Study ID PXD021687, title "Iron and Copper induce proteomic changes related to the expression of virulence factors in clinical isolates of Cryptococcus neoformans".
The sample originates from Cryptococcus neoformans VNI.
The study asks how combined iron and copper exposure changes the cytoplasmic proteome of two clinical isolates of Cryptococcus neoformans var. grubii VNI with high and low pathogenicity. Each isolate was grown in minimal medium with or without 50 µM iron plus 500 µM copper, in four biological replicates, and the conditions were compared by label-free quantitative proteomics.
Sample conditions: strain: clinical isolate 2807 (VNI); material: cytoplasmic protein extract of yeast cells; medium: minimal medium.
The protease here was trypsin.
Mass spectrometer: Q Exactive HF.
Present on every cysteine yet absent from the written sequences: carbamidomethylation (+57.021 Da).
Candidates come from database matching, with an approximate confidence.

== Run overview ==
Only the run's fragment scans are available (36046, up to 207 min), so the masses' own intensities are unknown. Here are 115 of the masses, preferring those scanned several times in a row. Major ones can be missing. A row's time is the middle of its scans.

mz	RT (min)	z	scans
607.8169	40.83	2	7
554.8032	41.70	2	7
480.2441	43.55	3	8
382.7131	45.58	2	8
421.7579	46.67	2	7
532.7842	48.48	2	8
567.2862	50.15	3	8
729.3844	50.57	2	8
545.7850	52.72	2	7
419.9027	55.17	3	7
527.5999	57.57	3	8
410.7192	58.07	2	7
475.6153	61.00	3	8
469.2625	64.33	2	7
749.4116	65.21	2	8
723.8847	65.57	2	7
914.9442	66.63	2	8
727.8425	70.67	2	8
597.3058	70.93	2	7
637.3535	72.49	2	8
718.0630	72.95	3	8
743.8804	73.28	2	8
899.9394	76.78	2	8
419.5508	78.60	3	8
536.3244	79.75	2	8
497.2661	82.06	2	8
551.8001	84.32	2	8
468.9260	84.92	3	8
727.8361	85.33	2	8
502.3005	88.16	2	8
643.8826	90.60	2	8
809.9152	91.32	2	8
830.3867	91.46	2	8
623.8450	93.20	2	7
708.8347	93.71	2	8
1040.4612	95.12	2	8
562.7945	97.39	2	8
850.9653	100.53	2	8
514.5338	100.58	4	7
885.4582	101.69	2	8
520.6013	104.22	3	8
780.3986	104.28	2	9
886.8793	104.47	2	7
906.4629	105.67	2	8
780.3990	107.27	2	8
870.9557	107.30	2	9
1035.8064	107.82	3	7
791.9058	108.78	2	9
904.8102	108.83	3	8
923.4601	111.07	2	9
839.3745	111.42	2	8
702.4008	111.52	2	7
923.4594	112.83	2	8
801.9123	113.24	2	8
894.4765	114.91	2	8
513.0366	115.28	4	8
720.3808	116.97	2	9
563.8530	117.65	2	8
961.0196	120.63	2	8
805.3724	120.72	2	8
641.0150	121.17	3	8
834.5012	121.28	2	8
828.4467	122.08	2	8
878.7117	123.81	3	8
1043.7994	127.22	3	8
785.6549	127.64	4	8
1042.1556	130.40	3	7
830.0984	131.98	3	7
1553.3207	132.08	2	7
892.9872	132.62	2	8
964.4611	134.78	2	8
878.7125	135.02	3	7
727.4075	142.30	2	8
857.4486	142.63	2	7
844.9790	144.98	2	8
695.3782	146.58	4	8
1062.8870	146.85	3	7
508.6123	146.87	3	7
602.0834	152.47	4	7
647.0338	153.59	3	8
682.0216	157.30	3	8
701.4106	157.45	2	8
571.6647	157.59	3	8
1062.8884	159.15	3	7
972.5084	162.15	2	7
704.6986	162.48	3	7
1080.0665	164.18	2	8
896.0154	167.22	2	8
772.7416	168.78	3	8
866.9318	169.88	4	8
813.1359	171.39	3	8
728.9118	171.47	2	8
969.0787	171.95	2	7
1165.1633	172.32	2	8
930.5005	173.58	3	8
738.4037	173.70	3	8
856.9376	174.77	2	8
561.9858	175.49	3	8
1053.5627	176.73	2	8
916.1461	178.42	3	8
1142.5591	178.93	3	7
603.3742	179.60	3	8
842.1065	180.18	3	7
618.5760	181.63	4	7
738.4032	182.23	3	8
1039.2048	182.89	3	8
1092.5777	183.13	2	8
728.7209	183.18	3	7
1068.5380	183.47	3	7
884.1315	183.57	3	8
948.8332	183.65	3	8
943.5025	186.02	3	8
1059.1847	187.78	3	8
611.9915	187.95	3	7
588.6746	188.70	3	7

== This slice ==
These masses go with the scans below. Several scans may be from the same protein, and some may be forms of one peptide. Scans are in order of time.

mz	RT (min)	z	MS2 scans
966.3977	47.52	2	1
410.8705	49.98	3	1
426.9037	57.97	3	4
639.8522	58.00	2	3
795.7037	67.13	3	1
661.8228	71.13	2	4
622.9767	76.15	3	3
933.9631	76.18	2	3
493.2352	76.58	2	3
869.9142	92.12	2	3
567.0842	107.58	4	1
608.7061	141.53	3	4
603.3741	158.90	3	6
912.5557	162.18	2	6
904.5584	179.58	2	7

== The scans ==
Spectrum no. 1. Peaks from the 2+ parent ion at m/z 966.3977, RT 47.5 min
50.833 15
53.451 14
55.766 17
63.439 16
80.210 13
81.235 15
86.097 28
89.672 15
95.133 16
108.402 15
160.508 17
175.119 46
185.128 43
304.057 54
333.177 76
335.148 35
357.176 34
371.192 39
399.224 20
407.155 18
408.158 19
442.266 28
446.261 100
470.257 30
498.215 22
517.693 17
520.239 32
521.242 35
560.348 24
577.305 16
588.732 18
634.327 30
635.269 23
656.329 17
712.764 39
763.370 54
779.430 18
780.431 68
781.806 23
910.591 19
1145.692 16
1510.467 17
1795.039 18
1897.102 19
Peptide: IAADVGETCGYCHYCR
Confidence: 99%
Other candidates: -
Source protein: Chlorophyll synthesis pathway protein BchC (CNAG_01558, J9VU15)
Annotation: immonium L/I 86.097, y1 175.119, b2 185.128, y2 335.148, internal-AADV 357.176, b4 371.192, a5 442.266, b5 470.257, y3 498.215, y4 635.269, b7 656.329

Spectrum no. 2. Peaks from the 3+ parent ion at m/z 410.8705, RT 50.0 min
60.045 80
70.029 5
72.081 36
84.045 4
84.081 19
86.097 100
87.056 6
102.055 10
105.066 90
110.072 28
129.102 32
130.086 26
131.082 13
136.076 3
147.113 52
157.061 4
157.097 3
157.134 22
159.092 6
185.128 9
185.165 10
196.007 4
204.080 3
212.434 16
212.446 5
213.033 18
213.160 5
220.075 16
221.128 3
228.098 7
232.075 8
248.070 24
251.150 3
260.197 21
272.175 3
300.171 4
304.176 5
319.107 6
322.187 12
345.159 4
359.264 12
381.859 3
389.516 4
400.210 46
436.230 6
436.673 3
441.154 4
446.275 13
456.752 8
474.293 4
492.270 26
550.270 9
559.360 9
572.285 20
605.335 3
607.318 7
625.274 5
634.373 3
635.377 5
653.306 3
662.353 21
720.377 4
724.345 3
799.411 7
Peptide: SCAIHGMDVLK
Confidence: 99%
Other candidates: -
Source protein: Chlorophyll synthesis pathway protein BchC (CNAG_01558, J9VU15)
Annotation: a1 60.045, immonium V 72.081, immonium K-NH3 84.081, immonium L/I 86.097, immonium H 110.072, y1-H2O 129.102, y1-NH3 130.086, y1 147.113, internal-AI-CO 157.134, internal-AI 185.128, internal-VL-CO 185.165, internal-CA-CO 204.080, internal-VL 213.160, a2 220.075, internal-CA 232.075, b2 248.070, internal-IH 251.150, y2 260.197, b3 319.107, internal-AIH 322.187, internal-CAI 345.159, y3 359.264, y10³⁺ 381.859, y7²⁺ 400.210, b8²⁺ 436.673, internal-HGMD 441.154, y8²⁺ 456.752, y4 474.293, y9²⁺ 492.270, y10²⁺ 572.285, y5 605.335, y6 662.353, y7 799.411

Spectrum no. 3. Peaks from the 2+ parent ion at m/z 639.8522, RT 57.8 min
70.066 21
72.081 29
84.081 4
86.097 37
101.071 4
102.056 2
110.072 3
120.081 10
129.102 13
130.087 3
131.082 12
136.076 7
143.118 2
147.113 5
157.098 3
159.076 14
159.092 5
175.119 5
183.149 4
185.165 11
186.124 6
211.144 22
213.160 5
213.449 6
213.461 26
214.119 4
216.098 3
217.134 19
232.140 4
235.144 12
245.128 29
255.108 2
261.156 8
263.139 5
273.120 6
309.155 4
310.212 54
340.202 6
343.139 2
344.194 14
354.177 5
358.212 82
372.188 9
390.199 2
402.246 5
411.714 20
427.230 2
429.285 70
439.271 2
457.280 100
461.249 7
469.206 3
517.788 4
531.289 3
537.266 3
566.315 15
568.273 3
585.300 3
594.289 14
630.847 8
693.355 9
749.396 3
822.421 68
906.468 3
Peptide: FPLVPGHEAVGR
Confidence: 99%
Other candidates: -
Source protein: Chlorophyll synthesis pathway protein BchC (CNAG_01558, J9VU15)
Annotation: immonium P 70.066, immonium V 72.081, immonium L/I 86.097, immonium E 102.056, immonium H 110.072, immonium F 120.081, internal-VG-CO 129.102, internal-VG 157.098, y1 175.119, internal-PL-CO 183.149, internal-LV-CO 185.165, internal-PL 211.144, internal-LV 213.160, a2 217.134, y2 232.140, b2 245.128, internal-PLV 310.212, b3-H2O 340.202, b3 358.212, y4 402.246, y8²⁺ 411.714, a4 429.285, b4-H2O 439.271, b4 457.280, y9²⁺ 461.249, y10²⁺ 517.788, y5 531.289, y11²⁺ 566.315, precursor-H2O²⁺ 630.847, y8 822.421

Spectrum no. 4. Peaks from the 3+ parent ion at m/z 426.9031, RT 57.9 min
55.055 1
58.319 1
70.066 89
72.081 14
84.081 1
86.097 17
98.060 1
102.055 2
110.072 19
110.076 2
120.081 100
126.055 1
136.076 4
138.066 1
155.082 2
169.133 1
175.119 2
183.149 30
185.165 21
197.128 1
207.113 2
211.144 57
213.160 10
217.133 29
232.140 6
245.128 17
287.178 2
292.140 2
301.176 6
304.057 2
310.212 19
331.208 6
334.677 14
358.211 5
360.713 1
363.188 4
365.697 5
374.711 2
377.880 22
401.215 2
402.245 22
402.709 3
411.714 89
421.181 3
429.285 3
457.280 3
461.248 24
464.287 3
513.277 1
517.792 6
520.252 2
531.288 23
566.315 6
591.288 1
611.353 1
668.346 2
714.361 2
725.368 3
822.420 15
The same neutral mass as scan 3, in a different charge state and at about the same time. Recurring here: that scan's y2, y4, y5, y8, y8²⁺, y9²⁺, y10²⁺ and y11²⁺.
Peptide: FPLVPGHEAVGR
Confidence: 99%
Other candidates: -
Source protein: Chlorophyll synthesis pathway protein BchC (CNAG_01558, J9VU15)
Annotation: immonium P 70.066, immonium V 72.081, immonium L/I 86.097, immonium E 102.055, immonium H 110.072, immonium F 120.081, internal-PG 155.082, internal-VP-CO 169.133, y1 175.119, internal-PL-CO 183.149, internal-LV-CO 185.165, internal-VP 197.128, internal-PL 211.144, internal-LV 213.160, a2 217.133, y2 232.140, b2 245.128, internal-PGH 292.140, internal-PLV 310.212, y3 331.208, y6²⁺ 334.677, b3 358.211, y7²⁺ 363.188, b7²⁺ 374.711, y11³⁺ 377.880, y4 402.245, y8-H2O²⁺ 402.709, y8²⁺ 411.714, internal-PGHE 421.181, a4 429.285, b4 457.280, y9²⁺ 461.248, internal-PLVPG 464.287, y5-H2O 513.277, y10²⁺ 517.792, y5 531.288, y11²⁺ 566.315, internal-PGHEAV 591.288, b6 611.353, y6 668.346, y7 725.368, y8 822.420

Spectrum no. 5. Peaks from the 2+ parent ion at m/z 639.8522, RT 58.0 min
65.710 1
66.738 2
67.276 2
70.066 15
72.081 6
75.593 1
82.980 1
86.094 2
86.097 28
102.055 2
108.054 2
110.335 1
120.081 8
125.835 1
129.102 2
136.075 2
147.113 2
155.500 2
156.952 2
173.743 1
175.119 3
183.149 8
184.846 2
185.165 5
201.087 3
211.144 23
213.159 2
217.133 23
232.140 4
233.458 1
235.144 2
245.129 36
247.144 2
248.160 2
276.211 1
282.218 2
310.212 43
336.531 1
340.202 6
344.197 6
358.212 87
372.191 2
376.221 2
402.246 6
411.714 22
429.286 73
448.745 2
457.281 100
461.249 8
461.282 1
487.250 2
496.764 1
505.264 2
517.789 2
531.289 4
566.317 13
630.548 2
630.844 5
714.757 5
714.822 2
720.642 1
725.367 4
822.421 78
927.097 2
The same precursor as scan 3 and at about the same time. Recurring here: that scan's y2, y4, y5, y8, y8²⁺, y9²⁺, y10²⁺ and y11²⁺.
Peptide: FPLVPGHEAVGR
Confidence: 99%
Other candidates: -
Source protein: Chlorophyll synthesis pathway protein BchC (CNAG_01558, J9VU15)
Annotation: immonium P 70.066, immonium V 72.081, immonium L/I 86.097, immonium E 102.055, immonium F 120.081, y1 175.119, internal-PL-CO 183.149, internal-LV-CO 185.165, internal-EA 201.087, internal-PL 211.144, internal-LV 213.159, a2 217.133, y2 232.140, b2 245.129, internal-PLV 310.212, b3-H2O 340.202, b3 358.212, y4 402.246, y8²⁺ 411.714, a4 429.286, b4 457.281, y9²⁺ 461.249, y10²⁺ 517.789, y5 531.289, y11²⁺ 566.317, precursor-H2O²⁺ 630.844, y7 725.367, y8 822.421

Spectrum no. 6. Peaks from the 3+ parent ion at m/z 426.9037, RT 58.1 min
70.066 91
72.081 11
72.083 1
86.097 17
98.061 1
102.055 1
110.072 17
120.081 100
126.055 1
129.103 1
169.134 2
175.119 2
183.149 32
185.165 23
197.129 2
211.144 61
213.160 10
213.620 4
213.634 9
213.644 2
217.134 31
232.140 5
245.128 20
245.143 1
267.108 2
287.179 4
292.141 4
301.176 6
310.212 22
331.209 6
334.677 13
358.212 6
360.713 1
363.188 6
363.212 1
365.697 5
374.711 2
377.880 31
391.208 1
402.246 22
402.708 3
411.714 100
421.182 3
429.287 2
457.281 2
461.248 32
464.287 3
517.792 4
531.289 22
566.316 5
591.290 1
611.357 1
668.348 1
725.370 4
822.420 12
Same neutral mass as scan 3, in a different charge state and at about the same time. The peaks in common include that scan's y2, y4, y5, y8, y8²⁺, y9²⁺, y10²⁺ and y11²⁺.
Peptide: FPLVPGHEAVGR
Confidence: 99%
Other candidates: -
Source protein: Chlorophyll synthesis pathway protein BchC (CNAG_01558, J9VU15)
Annotation: immonium P 70.066, immonium V 72.081, immonium L/I 86.097, immonium E 102.055, immonium H 110.072, immonium F 120.081, internal-VP-CO 169.134, y1 175.119, internal-PL-CO 183.149, internal-LV-CO 185.165, internal-VP 197.129, internal-PL 211.144, internal-LV 213.160, a2 217.134, y2 232.140, b2 245.128, internal-HE 267.108, internal-PGH 292.141, internal-PLV 310.212, y3 331.209, y6²⁺ 334.677, b3 358.212, y7²⁺ 363.188, b7²⁺ 374.711, y11³⁺ 377.880, internal-VPGH 391.208, y4 402.246, y8-H2O²⁺ 402.708, y8²⁺ 411.714, internal-PGHE 421.182, a4 429.287, b4 457.281, y9²⁺ 461.248, internal-PLVPG 464.287, y10²⁺ 517.792, y5 531.289, y11²⁺ 566.316, internal-PGHEAV 591.290, b6 611.357, y6 668.348, y7 725.370, y8 822.420

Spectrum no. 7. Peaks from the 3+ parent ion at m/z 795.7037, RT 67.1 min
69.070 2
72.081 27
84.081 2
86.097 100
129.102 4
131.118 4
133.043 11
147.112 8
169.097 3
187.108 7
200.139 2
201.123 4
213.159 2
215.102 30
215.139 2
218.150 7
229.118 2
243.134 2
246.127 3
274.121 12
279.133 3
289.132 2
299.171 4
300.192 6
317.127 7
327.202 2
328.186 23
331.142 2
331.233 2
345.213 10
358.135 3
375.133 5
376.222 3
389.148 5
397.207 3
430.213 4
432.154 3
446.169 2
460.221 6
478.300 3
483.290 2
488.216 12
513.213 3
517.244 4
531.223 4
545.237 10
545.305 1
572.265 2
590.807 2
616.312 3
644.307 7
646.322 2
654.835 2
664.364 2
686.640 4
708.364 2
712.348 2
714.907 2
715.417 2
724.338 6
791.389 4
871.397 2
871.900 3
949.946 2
Peptide: VDICGVCGTDQHIHEGEFIAK
Confidence: 99%
Other candidates: -
Source protein: Chlorophyll synthesis pathway protein BchC (CNAG_01558, J9VU15)
Annotation: immonium V 72.081, immonium K-NH3 84.081, immonium L/I 86.097, y1-H2O 129.102, immonium C(cam) 133.043, y1 147.112, a2 187.108, y2-H2O 200.139, y2-NH3 201.123, b2 215.102, y2 218.150, internal-DI 229.118, internal-IC-CO 246.127, internal-IC 274.121, a3 300.192, internal-CGV 317.127, b3 328.186, internal-ICG 331.142, y3 331.233, internal-DIC 389.148, y7²⁺ 397.207, internal-ICGV 430.213, internal-DICG 446.169, a4 460.221, y4 478.300, b4 488.216, a5 517.244, b5 545.237, y10²⁺ 590.807, a6 616.312, b6 644.307, y11-NH3²⁺ 646.322, y11²⁺ 654.835, y6 664.364, y18³⁺ 686.640, y12²⁺ 712.348, y19³⁺ 724.338, y14²⁺ 791.389, y15²⁺ 871.397, y15²⁺ iso1 871.900

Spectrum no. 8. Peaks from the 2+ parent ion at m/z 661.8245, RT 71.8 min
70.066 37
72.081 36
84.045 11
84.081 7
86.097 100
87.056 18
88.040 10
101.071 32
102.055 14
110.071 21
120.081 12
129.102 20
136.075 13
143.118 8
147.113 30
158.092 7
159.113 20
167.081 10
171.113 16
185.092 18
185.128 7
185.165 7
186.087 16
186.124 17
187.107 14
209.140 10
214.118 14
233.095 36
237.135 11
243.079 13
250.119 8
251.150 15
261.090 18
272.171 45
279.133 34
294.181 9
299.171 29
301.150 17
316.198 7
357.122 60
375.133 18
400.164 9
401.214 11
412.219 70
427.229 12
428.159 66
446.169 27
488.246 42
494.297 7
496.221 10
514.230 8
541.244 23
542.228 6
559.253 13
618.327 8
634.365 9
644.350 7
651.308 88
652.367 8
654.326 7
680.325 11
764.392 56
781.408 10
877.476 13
Peptide: EMNALLYSEPR
Confidence: 99%
Other candidates: -
Source protein: Chlorophyll synthesis pathway protein BchC (CNAG_01558, J9VU15)
Annotation: immonium P 70.066, immonium E-H2O 84.045, immonium L/I 86.097, immonium N 87.056, a1 102.055, immonium Y 136.075, y1-NH3 158.092, internal-AL 185.128, internal-NA 186.087, a2 233.095, b2-H2O 243.079, b2 261.090, y2 272.171, b3-H2O 357.122, b3 375.133, y3 401.214, b4-H2O 428.159, b4 446.169, y4 488.246, b5-H2O 541.244, b5-NH3 542.228, b5 559.253, y5 651.308, b6-H2O 654.326, y6 764.392, y7 877.476
Probable co-eluting peptide: LGQQLESASFIK, 2+, precursor 660.86. Ions: y1 147.113, b2 171.113, b3 299.171, b4 427.229, y4 494.297, y6 652.367, y7 781.408

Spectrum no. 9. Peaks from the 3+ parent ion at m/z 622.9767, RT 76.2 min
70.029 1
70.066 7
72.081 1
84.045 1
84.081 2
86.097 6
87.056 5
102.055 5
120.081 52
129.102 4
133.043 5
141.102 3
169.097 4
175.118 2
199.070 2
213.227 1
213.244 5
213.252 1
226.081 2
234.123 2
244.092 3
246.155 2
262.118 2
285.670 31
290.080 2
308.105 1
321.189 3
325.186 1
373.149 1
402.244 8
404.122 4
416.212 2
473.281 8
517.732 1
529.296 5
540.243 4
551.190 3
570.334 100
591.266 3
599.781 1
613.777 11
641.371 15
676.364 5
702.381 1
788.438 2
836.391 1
Peptide: KGTELFCENFAPAGVAR
Confidence: 99%
Other candidates: -
Source protein: Chlorophyll synthesis pathway protein BchC (CNAG_01558, J9VU15)
Annotation: immonium P 70.066, immonium V 72.081, immonium E-H2O 84.045, immonium K-NH3 84.081, immonium L/I 86.097, immonium N 87.056, immonium E 102.055, immonium F 120.081, immonium C(cam) 133.043, b2-NH3 169.097, y1 175.118, internal-EN-H2O 226.081, internal-NF-CO 234.123, internal-EN 244.092, y2 246.155, internal-NF 262.118, y6²⁺ 285.670, internal-CE 290.080, internal-FC 308.105, y7²⁺ 321.189, internal-PAGV 325.186, y4 402.244, internal-CEN 404.122, b4 416.212, y5 473.281, b5 529.296, b9²⁺ 540.243, internal-FCEN 551.190, y6 570.334, b10²⁺ 613.777, y7 641.371, b6 676.364, y8 788.438, b7 836.391

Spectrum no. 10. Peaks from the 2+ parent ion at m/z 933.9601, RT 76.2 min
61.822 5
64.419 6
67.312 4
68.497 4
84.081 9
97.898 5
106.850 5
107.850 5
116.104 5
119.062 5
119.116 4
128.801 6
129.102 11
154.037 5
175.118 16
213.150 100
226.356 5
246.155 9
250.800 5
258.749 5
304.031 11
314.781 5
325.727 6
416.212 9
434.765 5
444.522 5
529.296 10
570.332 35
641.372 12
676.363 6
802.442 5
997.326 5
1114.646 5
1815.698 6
The same neutral mass as scan 9, at another charge and at about the same time. The peaks in common include scan 9's b4, b5, b6, y1, y2, y6 and y7.
Peptide: KGTELFCENFAPAGVAR
Confidence: 90%
Other candidates: -
Source protein: Chlorophyll synthesis pathway protein BchC (CNAG_01558, J9VU15)
Annotation: immonium K-NH3 84.081, y1 175.118, y2 246.155, b4 416.212, b5 529.296, y6 570.332, y7 641.372, b6 676.363

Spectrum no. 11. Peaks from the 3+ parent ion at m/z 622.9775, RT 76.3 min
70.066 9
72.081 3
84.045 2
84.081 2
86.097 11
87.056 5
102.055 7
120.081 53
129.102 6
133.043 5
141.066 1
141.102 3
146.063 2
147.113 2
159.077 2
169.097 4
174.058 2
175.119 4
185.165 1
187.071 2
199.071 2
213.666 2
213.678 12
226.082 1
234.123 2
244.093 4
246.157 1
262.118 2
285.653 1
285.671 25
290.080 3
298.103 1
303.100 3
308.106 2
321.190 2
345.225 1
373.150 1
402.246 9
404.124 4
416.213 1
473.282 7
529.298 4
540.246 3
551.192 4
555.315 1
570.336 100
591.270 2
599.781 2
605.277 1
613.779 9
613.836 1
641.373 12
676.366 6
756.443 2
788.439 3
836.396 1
Same precursor as scan 9 and at about the same time. Shared peaks include scan 9's y2, y4, y5, y6, y6²⁺, y7, y7²⁺ and y8.
Peptide: KGTELFCENFAPAGVAR
Confidence: 99%
Other candidates: -
Source protein: Chlorophyll synthesis pathway protein BchC (CNAG_01558, J9VU15)
Annotation: immonium P 70.066, immonium V 72.081, immonium E-H2O 84.045, immonium K-NH3 84.081, immonium L/I 86.097, immonium N 87.056, immonium E 102.055, immonium F 120.081, immonium C(cam) 133.043, internal-GT-H2O 141.066, internal-GT 159.077, b2-NH3 169.097, y1 175.119, internal-EN-H2O 226.082, internal-NF-CO 234.123, internal-EN 244.093, y2 246.157, internal-NF 262.118, y6²⁺ 285.671, internal-CE 290.080, internal-FC 308.106, y7²⁺ 321.190, y3 345.225, y4 402.246, internal-CEN 404.124, b4 416.213, y5 473.282, b5 529.298, b9²⁺ 540.246, internal-FCEN 551.192, y6 570.336, b10²⁺ 613.779, y7 641.373, b6 676.366, y8 788.439, b7 836.396

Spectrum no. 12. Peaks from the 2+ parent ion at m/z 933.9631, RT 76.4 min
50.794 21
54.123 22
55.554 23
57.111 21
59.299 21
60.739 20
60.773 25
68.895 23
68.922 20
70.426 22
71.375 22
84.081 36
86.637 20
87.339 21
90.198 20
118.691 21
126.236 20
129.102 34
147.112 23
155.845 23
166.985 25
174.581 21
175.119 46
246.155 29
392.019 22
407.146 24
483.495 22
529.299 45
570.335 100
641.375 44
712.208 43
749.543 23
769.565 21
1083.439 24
Same neutral mass as scan 11, at another charge and at about the same time. Recurring here: that scan's b5, y1, y2, y6 and y7.
Peptide: KGTELFCENFAPAGVAR
Confidence: 90%
Other candidates: -
Source protein: Chlorophyll synthesis pathway protein BchC (CNAG_01558, J9VU15)
Annotation: immonium K-NH3 84.081, y1 175.119, y2 246.155, b5 529.299, y6 570.335, y7 641.375

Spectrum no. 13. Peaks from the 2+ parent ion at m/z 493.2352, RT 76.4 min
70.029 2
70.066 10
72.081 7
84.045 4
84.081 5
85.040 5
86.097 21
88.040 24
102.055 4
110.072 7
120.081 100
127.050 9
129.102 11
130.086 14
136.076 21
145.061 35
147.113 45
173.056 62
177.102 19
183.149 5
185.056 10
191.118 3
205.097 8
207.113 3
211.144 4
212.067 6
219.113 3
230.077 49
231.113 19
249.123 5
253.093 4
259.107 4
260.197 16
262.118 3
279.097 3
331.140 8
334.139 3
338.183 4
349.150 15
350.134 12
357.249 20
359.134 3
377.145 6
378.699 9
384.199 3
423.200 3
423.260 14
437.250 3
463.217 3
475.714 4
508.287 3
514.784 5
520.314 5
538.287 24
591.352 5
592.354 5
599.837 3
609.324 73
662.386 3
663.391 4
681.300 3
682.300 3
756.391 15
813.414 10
Peptide: DGGFADYIK
Confidence: 99%
Other candidates: -
Source protein: Chlorophyll synthesis pathway protein BchC (CNAG_01558, J9VU15)
Annotation: immonium K-NH3 84.081, immonium L/I 86.097, a1 88.040, immonium F 120.081, y1-H2O 129.102, y1-NH3 130.086, immonium Y 136.076, a2 145.061, y1 147.113, b2 173.056, internal-GF-CO 177.102, internal-FA-CO 191.118, internal-GF 205.097, b3-H2O 212.067, internal-FA 219.113, b3 230.077, y2 260.197, internal-GGF 262.118, internal-DY 279.097, internal-FAD 334.139, a4 349.150, internal-ADY 350.134, b4-H2O 359.134, b4 377.145, y6²⁺ 378.699, y3 423.260, internal-ADYI 463.217, y4 538.287, y5 609.324, y6 756.391, y7 813.414
Probable co-eluting peptide: EFAVHDIAAYPIK, 3+, precursor 491.93. Ions: y3 357.249, y4 520.314, y5 591.352, y6 662.386

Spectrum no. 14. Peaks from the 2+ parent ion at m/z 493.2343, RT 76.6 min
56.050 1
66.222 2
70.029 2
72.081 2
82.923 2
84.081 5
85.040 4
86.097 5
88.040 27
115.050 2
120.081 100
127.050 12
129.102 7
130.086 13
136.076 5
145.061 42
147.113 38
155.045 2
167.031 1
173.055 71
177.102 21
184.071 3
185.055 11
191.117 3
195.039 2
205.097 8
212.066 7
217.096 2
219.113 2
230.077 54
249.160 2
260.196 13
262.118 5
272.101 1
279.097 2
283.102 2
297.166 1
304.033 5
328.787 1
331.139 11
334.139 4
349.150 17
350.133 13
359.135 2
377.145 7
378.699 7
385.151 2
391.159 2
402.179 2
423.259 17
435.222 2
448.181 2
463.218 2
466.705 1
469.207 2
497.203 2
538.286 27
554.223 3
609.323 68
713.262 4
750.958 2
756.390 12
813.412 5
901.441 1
Same precursor as scan 13 and at about the same time. The peaks in common include that scan's y1, y2, y3, y4, y5, y6, y6²⁺ and y7.
Peptide: DGGFADYIK
Confidence: 99%
Other candidates: -
Source protein: Chlorophyll synthesis pathway protein BchC (CNAG_01558, J9VU15)
Annotation: immonium K-NH3 84.081, immonium L/I 86.097, a1 88.040, internal-GG 115.050, immonium F 120.081, y1-H2O 129.102, y1-NH3 130.086, immonium Y 136.076, a2 145.061, y1 147.113, b2-H2O 155.045, b2 173.055, internal-GF-CO 177.102, internal-FA-CO 191.117, internal-GF 205.097, b3-H2O 212.066, internal-FA 219.113, b3 230.077, y2 260.196, internal-GGF 262.118, internal-DY 279.097, internal-FAD 334.139, a4 349.150, internal-ADY 350.133, b4-H2O 359.135, b4 377.145, y6²⁺ 378.699, internal-GFAD 391.159, y3 423.259, b5 448.181, internal-ADYI 463.218, internal-FADY 497.203, y4 538.286, y5 609.323, y6 756.390, y7 813.412

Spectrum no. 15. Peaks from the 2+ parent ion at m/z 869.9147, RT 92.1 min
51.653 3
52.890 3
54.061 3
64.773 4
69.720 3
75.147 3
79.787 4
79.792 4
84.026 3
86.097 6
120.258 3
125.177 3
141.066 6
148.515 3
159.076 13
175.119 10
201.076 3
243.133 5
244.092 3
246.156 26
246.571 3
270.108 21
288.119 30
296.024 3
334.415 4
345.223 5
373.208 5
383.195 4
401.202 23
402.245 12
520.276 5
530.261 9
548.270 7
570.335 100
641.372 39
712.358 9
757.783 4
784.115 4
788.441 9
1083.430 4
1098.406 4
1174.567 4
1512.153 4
Against scan 10, this peptide measures about 128.09 Da lighter. Shared peaks include that scan's y1, y2, y6 and y7. Shifted by that mass: that scan's b4 to 288.119 (b3 here), b5 to 401.202 (b4 here), b6 to 548.270 (b5 here).
Peptide: GTELFCENFAPAGVAR
Confidence: 99%
Other candidates: -
Source protein: Chlorophyll synthesis pathway protein BchC (CNAG_01558, J9VU15)
Annotation: immonium L/I 86.097, b2-H2O 141.066, b2 159.076, y1 175.119, internal-EL 243.133, internal-EN 244.092, y2 246.156, b3-H2O 270.108, b3 288.119, y3 345.223, a4 373.208, b4-H2O 383.195, b4 401.202, y4 402.245, a5 520.276, b5-H2O 530.261, b5 548.270, y6 570.335, y7 641.372, y8 788.441

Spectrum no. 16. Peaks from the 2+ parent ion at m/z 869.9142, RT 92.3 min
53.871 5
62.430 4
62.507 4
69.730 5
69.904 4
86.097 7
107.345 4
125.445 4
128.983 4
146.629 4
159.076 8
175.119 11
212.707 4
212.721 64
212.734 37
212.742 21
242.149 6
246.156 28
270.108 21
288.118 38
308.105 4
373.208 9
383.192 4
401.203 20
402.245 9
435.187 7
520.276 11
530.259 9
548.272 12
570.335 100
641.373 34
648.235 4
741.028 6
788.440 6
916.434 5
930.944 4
Same precursor as scan 15 and at about the same time. Shared peaks include that scan's b4, b5, y1, y2, y4, y6, y7 and y8.
Peptide: GTELFCENFAPAGVAR
Confidence: 99%
Other candidates: -
Source protein: Chlorophyll synthesis pathway protein BchC (CNAG_01558, J9VU15)
Annotation: immonium L/I 86.097, b2 159.076, y1 175.119, y2 246.156, b3-H2O 270.108, b3 288.118, internal-FC 308.105, a4 373.208, b4-H2O 383.192, b4 401.203, y4 402.245, a5 520.276, b5-H2O 530.259, b5 548.272, y6 570.335, y7 641.373, y8 788.440

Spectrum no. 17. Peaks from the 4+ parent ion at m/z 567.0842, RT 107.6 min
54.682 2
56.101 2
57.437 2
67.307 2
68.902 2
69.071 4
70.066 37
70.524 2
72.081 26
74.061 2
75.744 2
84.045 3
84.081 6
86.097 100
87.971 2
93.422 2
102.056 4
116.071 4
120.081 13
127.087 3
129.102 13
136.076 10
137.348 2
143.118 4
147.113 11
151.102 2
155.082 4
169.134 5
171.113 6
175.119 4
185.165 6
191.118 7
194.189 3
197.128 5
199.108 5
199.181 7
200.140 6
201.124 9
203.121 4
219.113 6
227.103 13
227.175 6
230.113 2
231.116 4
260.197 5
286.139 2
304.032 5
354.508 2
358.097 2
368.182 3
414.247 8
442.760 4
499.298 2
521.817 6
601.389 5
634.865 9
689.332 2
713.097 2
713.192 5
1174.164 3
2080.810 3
Peptide: KFEITKVPVPEIGPEEVLLK
Confidence: 90%
Other candidates: -
Source protein: Chlorophyll synthesis pathway protein BchC (CNAG_01558, J9VU15)
Annotation: immonium P 70.066, immonium V 72.081, y1²⁺ 74.061, immonium E-H2O 84.045, immonium K-NH3 84.081, immonium L/I 86.097, immonium E 102.056, immonium F 120.081, internal-GP-CO 127.087, y1-H2O 129.102, internal-IG-CO 143.118, y1 147.113, internal-GP 155.082, internal-VP-CO 169.134, internal-IG 171.113, internal-VP 197.128, internal-PE-CO 199.108, internal-LL-CO 199.181, internal-PE 227.103, internal-LL 227.175, y2 260.197, y7²⁺ 414.247, y8²⁺ 442.760, y9²⁺ 499.298, b9²⁺ 521.817, y5 601.389, b11²⁺ 634.865

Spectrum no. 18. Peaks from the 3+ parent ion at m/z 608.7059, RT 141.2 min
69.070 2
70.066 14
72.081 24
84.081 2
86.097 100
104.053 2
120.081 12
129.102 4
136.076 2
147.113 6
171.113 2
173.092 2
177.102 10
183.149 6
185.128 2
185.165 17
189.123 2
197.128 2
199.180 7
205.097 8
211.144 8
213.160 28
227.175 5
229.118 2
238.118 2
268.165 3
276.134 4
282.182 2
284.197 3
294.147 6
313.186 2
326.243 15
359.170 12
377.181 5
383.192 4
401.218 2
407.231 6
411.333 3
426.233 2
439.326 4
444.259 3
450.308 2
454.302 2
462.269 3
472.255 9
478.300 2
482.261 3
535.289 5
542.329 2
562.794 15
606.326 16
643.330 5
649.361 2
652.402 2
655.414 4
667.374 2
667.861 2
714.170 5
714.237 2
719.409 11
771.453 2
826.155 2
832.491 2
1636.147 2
Peptide: VLLIGAGPTGLILAQLM(+15.99)K
Confidence: 99%
Other candidates: -
Source protein: Chlorophyll synthesis pathway protein BchC (CNAG_01558, J9VU15)
Annotation: immonium P 70.066, immonium V 72.081, immonium K-NH3 84.081, immonium L/I 86.097, immonium M 104.053, y1-H2O 129.102, y1 147.113, internal-IG 171.113, internal-LA 185.128, a2 185.165, internal-LL-CO 199.180, b2 213.160, internal-LL 227.175, y2-H2O 276.134, internal-LIG 284.197, y2 294.147, internal-LAQ 313.186, b3 326.243, y3 407.231, a4 411.333, b4 439.326, y4 535.289, y5-CH4SO 542.329, y5 606.326, y6-CH4SO 655.414, y6 719.409, y7 832.491

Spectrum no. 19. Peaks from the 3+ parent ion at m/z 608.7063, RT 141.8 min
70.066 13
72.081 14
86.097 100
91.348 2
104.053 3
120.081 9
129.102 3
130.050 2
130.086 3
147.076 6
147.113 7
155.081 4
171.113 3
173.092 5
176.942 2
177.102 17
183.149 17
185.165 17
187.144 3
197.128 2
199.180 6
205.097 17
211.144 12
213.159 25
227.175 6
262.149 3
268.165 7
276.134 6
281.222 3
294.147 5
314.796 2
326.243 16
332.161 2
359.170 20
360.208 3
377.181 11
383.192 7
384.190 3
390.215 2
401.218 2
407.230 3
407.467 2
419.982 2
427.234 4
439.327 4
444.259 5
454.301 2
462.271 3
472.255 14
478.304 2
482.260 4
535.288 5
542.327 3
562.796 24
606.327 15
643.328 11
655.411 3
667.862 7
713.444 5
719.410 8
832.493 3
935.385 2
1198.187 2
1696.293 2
The same precursor as scan 18. Recurring here: that scan's b4, y1, y2, y3, y4, y5, y6 and y7.
Peptide: VLLIGAGPTGLILAQLM(+15.99)K
Confidence: 99%
Other candidates: -
Source protein: Chlorophyll synthesis pathway protein BchC (CNAG_01558, J9VU15)
Annotation: immonium P 70.066, immonium V 72.081, immonium L/I 86.097, immonium M 104.053, y1-H2O 129.102, y1-NH3 130.086, y1 147.113, internal-GP 155.081, internal-IG 171.113, a2 185.165, internal-LL-CO 199.180, b2 213.159, internal-LL 227.175, y2 294.147, b3 326.243, y6²⁺ 360.208, y3 407.230, b4 439.327, y4 535.288, y5-CH4SO 542.327, y5 606.327, y6-CH4SO 655.411, y6 719.410, y7 832.493

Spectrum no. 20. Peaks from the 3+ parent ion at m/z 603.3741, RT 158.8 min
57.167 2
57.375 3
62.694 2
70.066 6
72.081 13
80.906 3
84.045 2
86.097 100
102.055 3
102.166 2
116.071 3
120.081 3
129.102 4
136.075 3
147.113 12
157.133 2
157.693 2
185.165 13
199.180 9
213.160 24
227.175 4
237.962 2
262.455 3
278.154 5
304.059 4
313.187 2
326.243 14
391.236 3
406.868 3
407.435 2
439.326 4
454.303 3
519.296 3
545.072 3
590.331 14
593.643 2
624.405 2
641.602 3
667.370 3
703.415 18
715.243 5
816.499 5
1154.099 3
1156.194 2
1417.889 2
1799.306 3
Relative to scan 18, the neutral mass is about 16.00 Da lighter. Shared peaks include scan 18's b2, b3, b4 and y1. Shifted by that mass: that scan's y2 to 278.154, y3 to 391.236, y4 to 519.296, y5 to 590.331, y6 to 703.415.
Peptide: VLLIGAGPTGLILAQLMK
Confidence: 99%
Other candidates: -
Source protein: Chlorophyll synthesis pathway protein BchC (CNAG_01558, J9VU15)
Annotation: immonium P 70.066, immonium V 72.081, immonium Q-NH3 84.045, immonium L/I 86.097, y1-H2O 129.102, y1 147.113, a2 185.165, internal-LL-CO 199.180, b2 213.160, internal-LL 227.175, y2 278.154, internal-LAQ 313.187, b3 326.243, y3 391.236, b4 439.326, y4 519.296, y5 590.331, b7 624.405, y6 703.415, y7 816.499

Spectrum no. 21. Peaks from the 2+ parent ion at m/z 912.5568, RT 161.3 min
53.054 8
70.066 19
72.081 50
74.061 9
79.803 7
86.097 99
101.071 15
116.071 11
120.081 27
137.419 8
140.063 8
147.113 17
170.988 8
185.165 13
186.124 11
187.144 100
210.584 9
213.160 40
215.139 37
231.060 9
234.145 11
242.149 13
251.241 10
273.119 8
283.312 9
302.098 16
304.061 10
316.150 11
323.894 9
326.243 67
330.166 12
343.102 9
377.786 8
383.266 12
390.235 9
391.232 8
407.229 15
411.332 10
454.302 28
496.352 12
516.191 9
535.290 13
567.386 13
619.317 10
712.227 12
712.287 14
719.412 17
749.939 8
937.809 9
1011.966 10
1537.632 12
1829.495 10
Same neutral mass as scan 19, in a different charge state, but 20 min later. Recurring here: that scan's b2, b3, y1, y3, y4 and y6.
Peptide: VLLIGAGPTGLILAQLM(+15.99)K
Confidence: 90%
Other candidates: -
Source protein: Chlorophyll synthesis pathway protein BchC (CNAG_01558, J9VU15)
Annotation: immonium P 70.066, immonium V 72.081, immonium T 74.061, immonium L/I 86.097, immonium Q 101.071, y1 147.113, a2 185.165, b2 213.160, internal-QL 242.149, b3 326.243, y3 407.229, b5 496.352, y4 535.290, b6 567.386, y6 719.412, y15²⁺ 749.939

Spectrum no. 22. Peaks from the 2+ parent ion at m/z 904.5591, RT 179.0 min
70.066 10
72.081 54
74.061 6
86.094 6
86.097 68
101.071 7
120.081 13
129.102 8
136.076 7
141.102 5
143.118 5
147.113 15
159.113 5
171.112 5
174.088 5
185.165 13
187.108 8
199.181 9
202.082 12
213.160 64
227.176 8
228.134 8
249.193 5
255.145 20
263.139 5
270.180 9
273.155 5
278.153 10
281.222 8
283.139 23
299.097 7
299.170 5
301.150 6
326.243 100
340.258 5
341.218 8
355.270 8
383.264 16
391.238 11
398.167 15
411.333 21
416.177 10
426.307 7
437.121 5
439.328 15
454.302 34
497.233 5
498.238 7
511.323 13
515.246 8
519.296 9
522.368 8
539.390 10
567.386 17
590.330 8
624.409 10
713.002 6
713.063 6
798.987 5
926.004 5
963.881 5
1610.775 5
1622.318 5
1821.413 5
The same neutral mass as scan 20, at another charge, but 20 min later. The peaks in common include that scan's b3, b4, b7, y1, y2, y3, y4 and y5.
Peptide: VLLIGAGPTGLILAQLMK
Confidence: 99%
Other candidates: -
Source protein: Chlorophyll synthesis pathway protein BchC (CNAG_01558, J9VU15)
Annotation: immonium P 70.066, immonium V 72.081, immonium T 74.061, immonium L/I 86.097, immonium Q 101.071, y1-H2O 129.102, internal-IG-CO 143.118, y1 147.113, internal-IG 171.112, a2 185.165, internal-LL-CO 199.181, b2 213.160, internal-LL 227.176, y2 278.153, internal-GAGP 283.139, internal-IGAG 299.170, b3 326.243, internal-LLI 340.258, y3 391.238, a4 411.333, b4 439.328, y4 519.296, a6 539.390, b6 567.386, y5 590.330, b7 624.409

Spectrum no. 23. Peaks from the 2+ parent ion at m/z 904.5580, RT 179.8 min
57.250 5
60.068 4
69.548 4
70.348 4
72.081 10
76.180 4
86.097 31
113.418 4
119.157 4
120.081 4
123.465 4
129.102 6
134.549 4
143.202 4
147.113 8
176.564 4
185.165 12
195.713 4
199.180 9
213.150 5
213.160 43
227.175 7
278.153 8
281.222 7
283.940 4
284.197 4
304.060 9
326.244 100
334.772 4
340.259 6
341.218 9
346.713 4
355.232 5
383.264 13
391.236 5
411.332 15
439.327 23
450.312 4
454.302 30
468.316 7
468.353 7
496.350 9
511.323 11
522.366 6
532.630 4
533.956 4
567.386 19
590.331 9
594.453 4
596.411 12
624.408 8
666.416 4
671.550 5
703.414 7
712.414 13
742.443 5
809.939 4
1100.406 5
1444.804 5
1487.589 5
Same neutral mass as scan 20, in a different charge state, but 21 min later. Recurring here: scan 20's b3, b4, b7, y1, y2, y3, y5 and y6.
Peptide: VLLIGAGPTGLILAQLMK
Confidence: 99%
Other candidates: -
Source protein: Chlorophyll synthesis pathway protein BchC (CNAG_01558, J9VU15)
Annotation: immonium V 72.081, immonium L/I 86.097, y1-H2O 129.102, y1 147.113, a2 185.165, internal-LL-CO 199.180, b2 213.160, internal-LL 227.175, y2 278.153, internal-LIG 284.197, b3 326.244, internal-LLI 340.259, internal-LIGA 355.232, y3 391.236, a4 411.332, b4 439.327, a5 468.353, b5 496.350, b6 567.386, y5 590.331, a7 596.411, b7 624.408, y6 703.414

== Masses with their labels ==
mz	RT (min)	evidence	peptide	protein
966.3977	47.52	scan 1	IAADVGETCGYCHYCR	Chlorophyll synthesis pathway protein BchC (J9VU15)
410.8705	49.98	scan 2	SCAIHGMDVLK	Chlorophyll synthesis pathway protein BchC (J9VU15)
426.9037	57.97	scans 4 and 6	FPLVPGHEAVGR	Chlorophyll synthesis pathway protein BchC (J9VU15)
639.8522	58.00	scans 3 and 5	FPLVPGHEAVGR	Chlorophyll synthesis pathway protein BchC (J9VU15)
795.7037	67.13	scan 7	VDICGVCGTDQHIHEGEFIAK	Chlorophyll synthesis pathway protein BchC (J9VU15)
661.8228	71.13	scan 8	EMNALLYSEPR	Chlorophyll synthesis pathway protein BchC (J9VU15)
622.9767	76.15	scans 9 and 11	KGTELFCENFAPAGVAR	Chlorophyll synthesis pathway protein BchC (J9VU15)
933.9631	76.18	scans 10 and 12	KGTELFCENFAPAGVAR	Chlorophyll synthesis pathway protein BchC (J9VU15)
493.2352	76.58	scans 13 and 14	DGGFADYIK	Chlorophyll synthesis pathway protein BchC (J9VU15)
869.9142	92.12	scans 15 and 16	GTELFCENFAPAGVAR	Chlorophyll synthesis pathway protein BchC (J9VU15)
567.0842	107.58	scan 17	KFEITKVPVPEIGPEEVLLK	Chlorophyll synthesis pathway protein BchC (J9VU15)
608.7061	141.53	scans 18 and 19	VLLIGAGPTGLILAQLM(+15.99)K	Chlorophyll synthesis pathway protein BchC (J9VU15)
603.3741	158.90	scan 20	VLLIGAGPTGLILAQLMK	Chlorophyll synthesis pathway protein BchC (J9VU15)
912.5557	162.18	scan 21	VLLIGAGPTGLILAQLM(+15.99)K	Chlorophyll synthesis pathway protein BchC (J9VU15)
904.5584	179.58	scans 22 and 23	VLLIGAGPTGLILAQLMK	Chlorophyll synthesis pathway protein BchC (J9VU15)

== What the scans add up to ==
- Scans 1, 2, 3, 4, 5, 6, 7, 8, 9, 10, 11, 12, 13, 14, 15, 16, 17, 18, 19, 20, 21, 22 and 23: 10 peptides of Chlorophyll synthesis pathway protein BchC (CNAG_01558, J9VU15). These scans cover residues 5-68, 85-126, 150-160 and 167-184 of its 349 residues.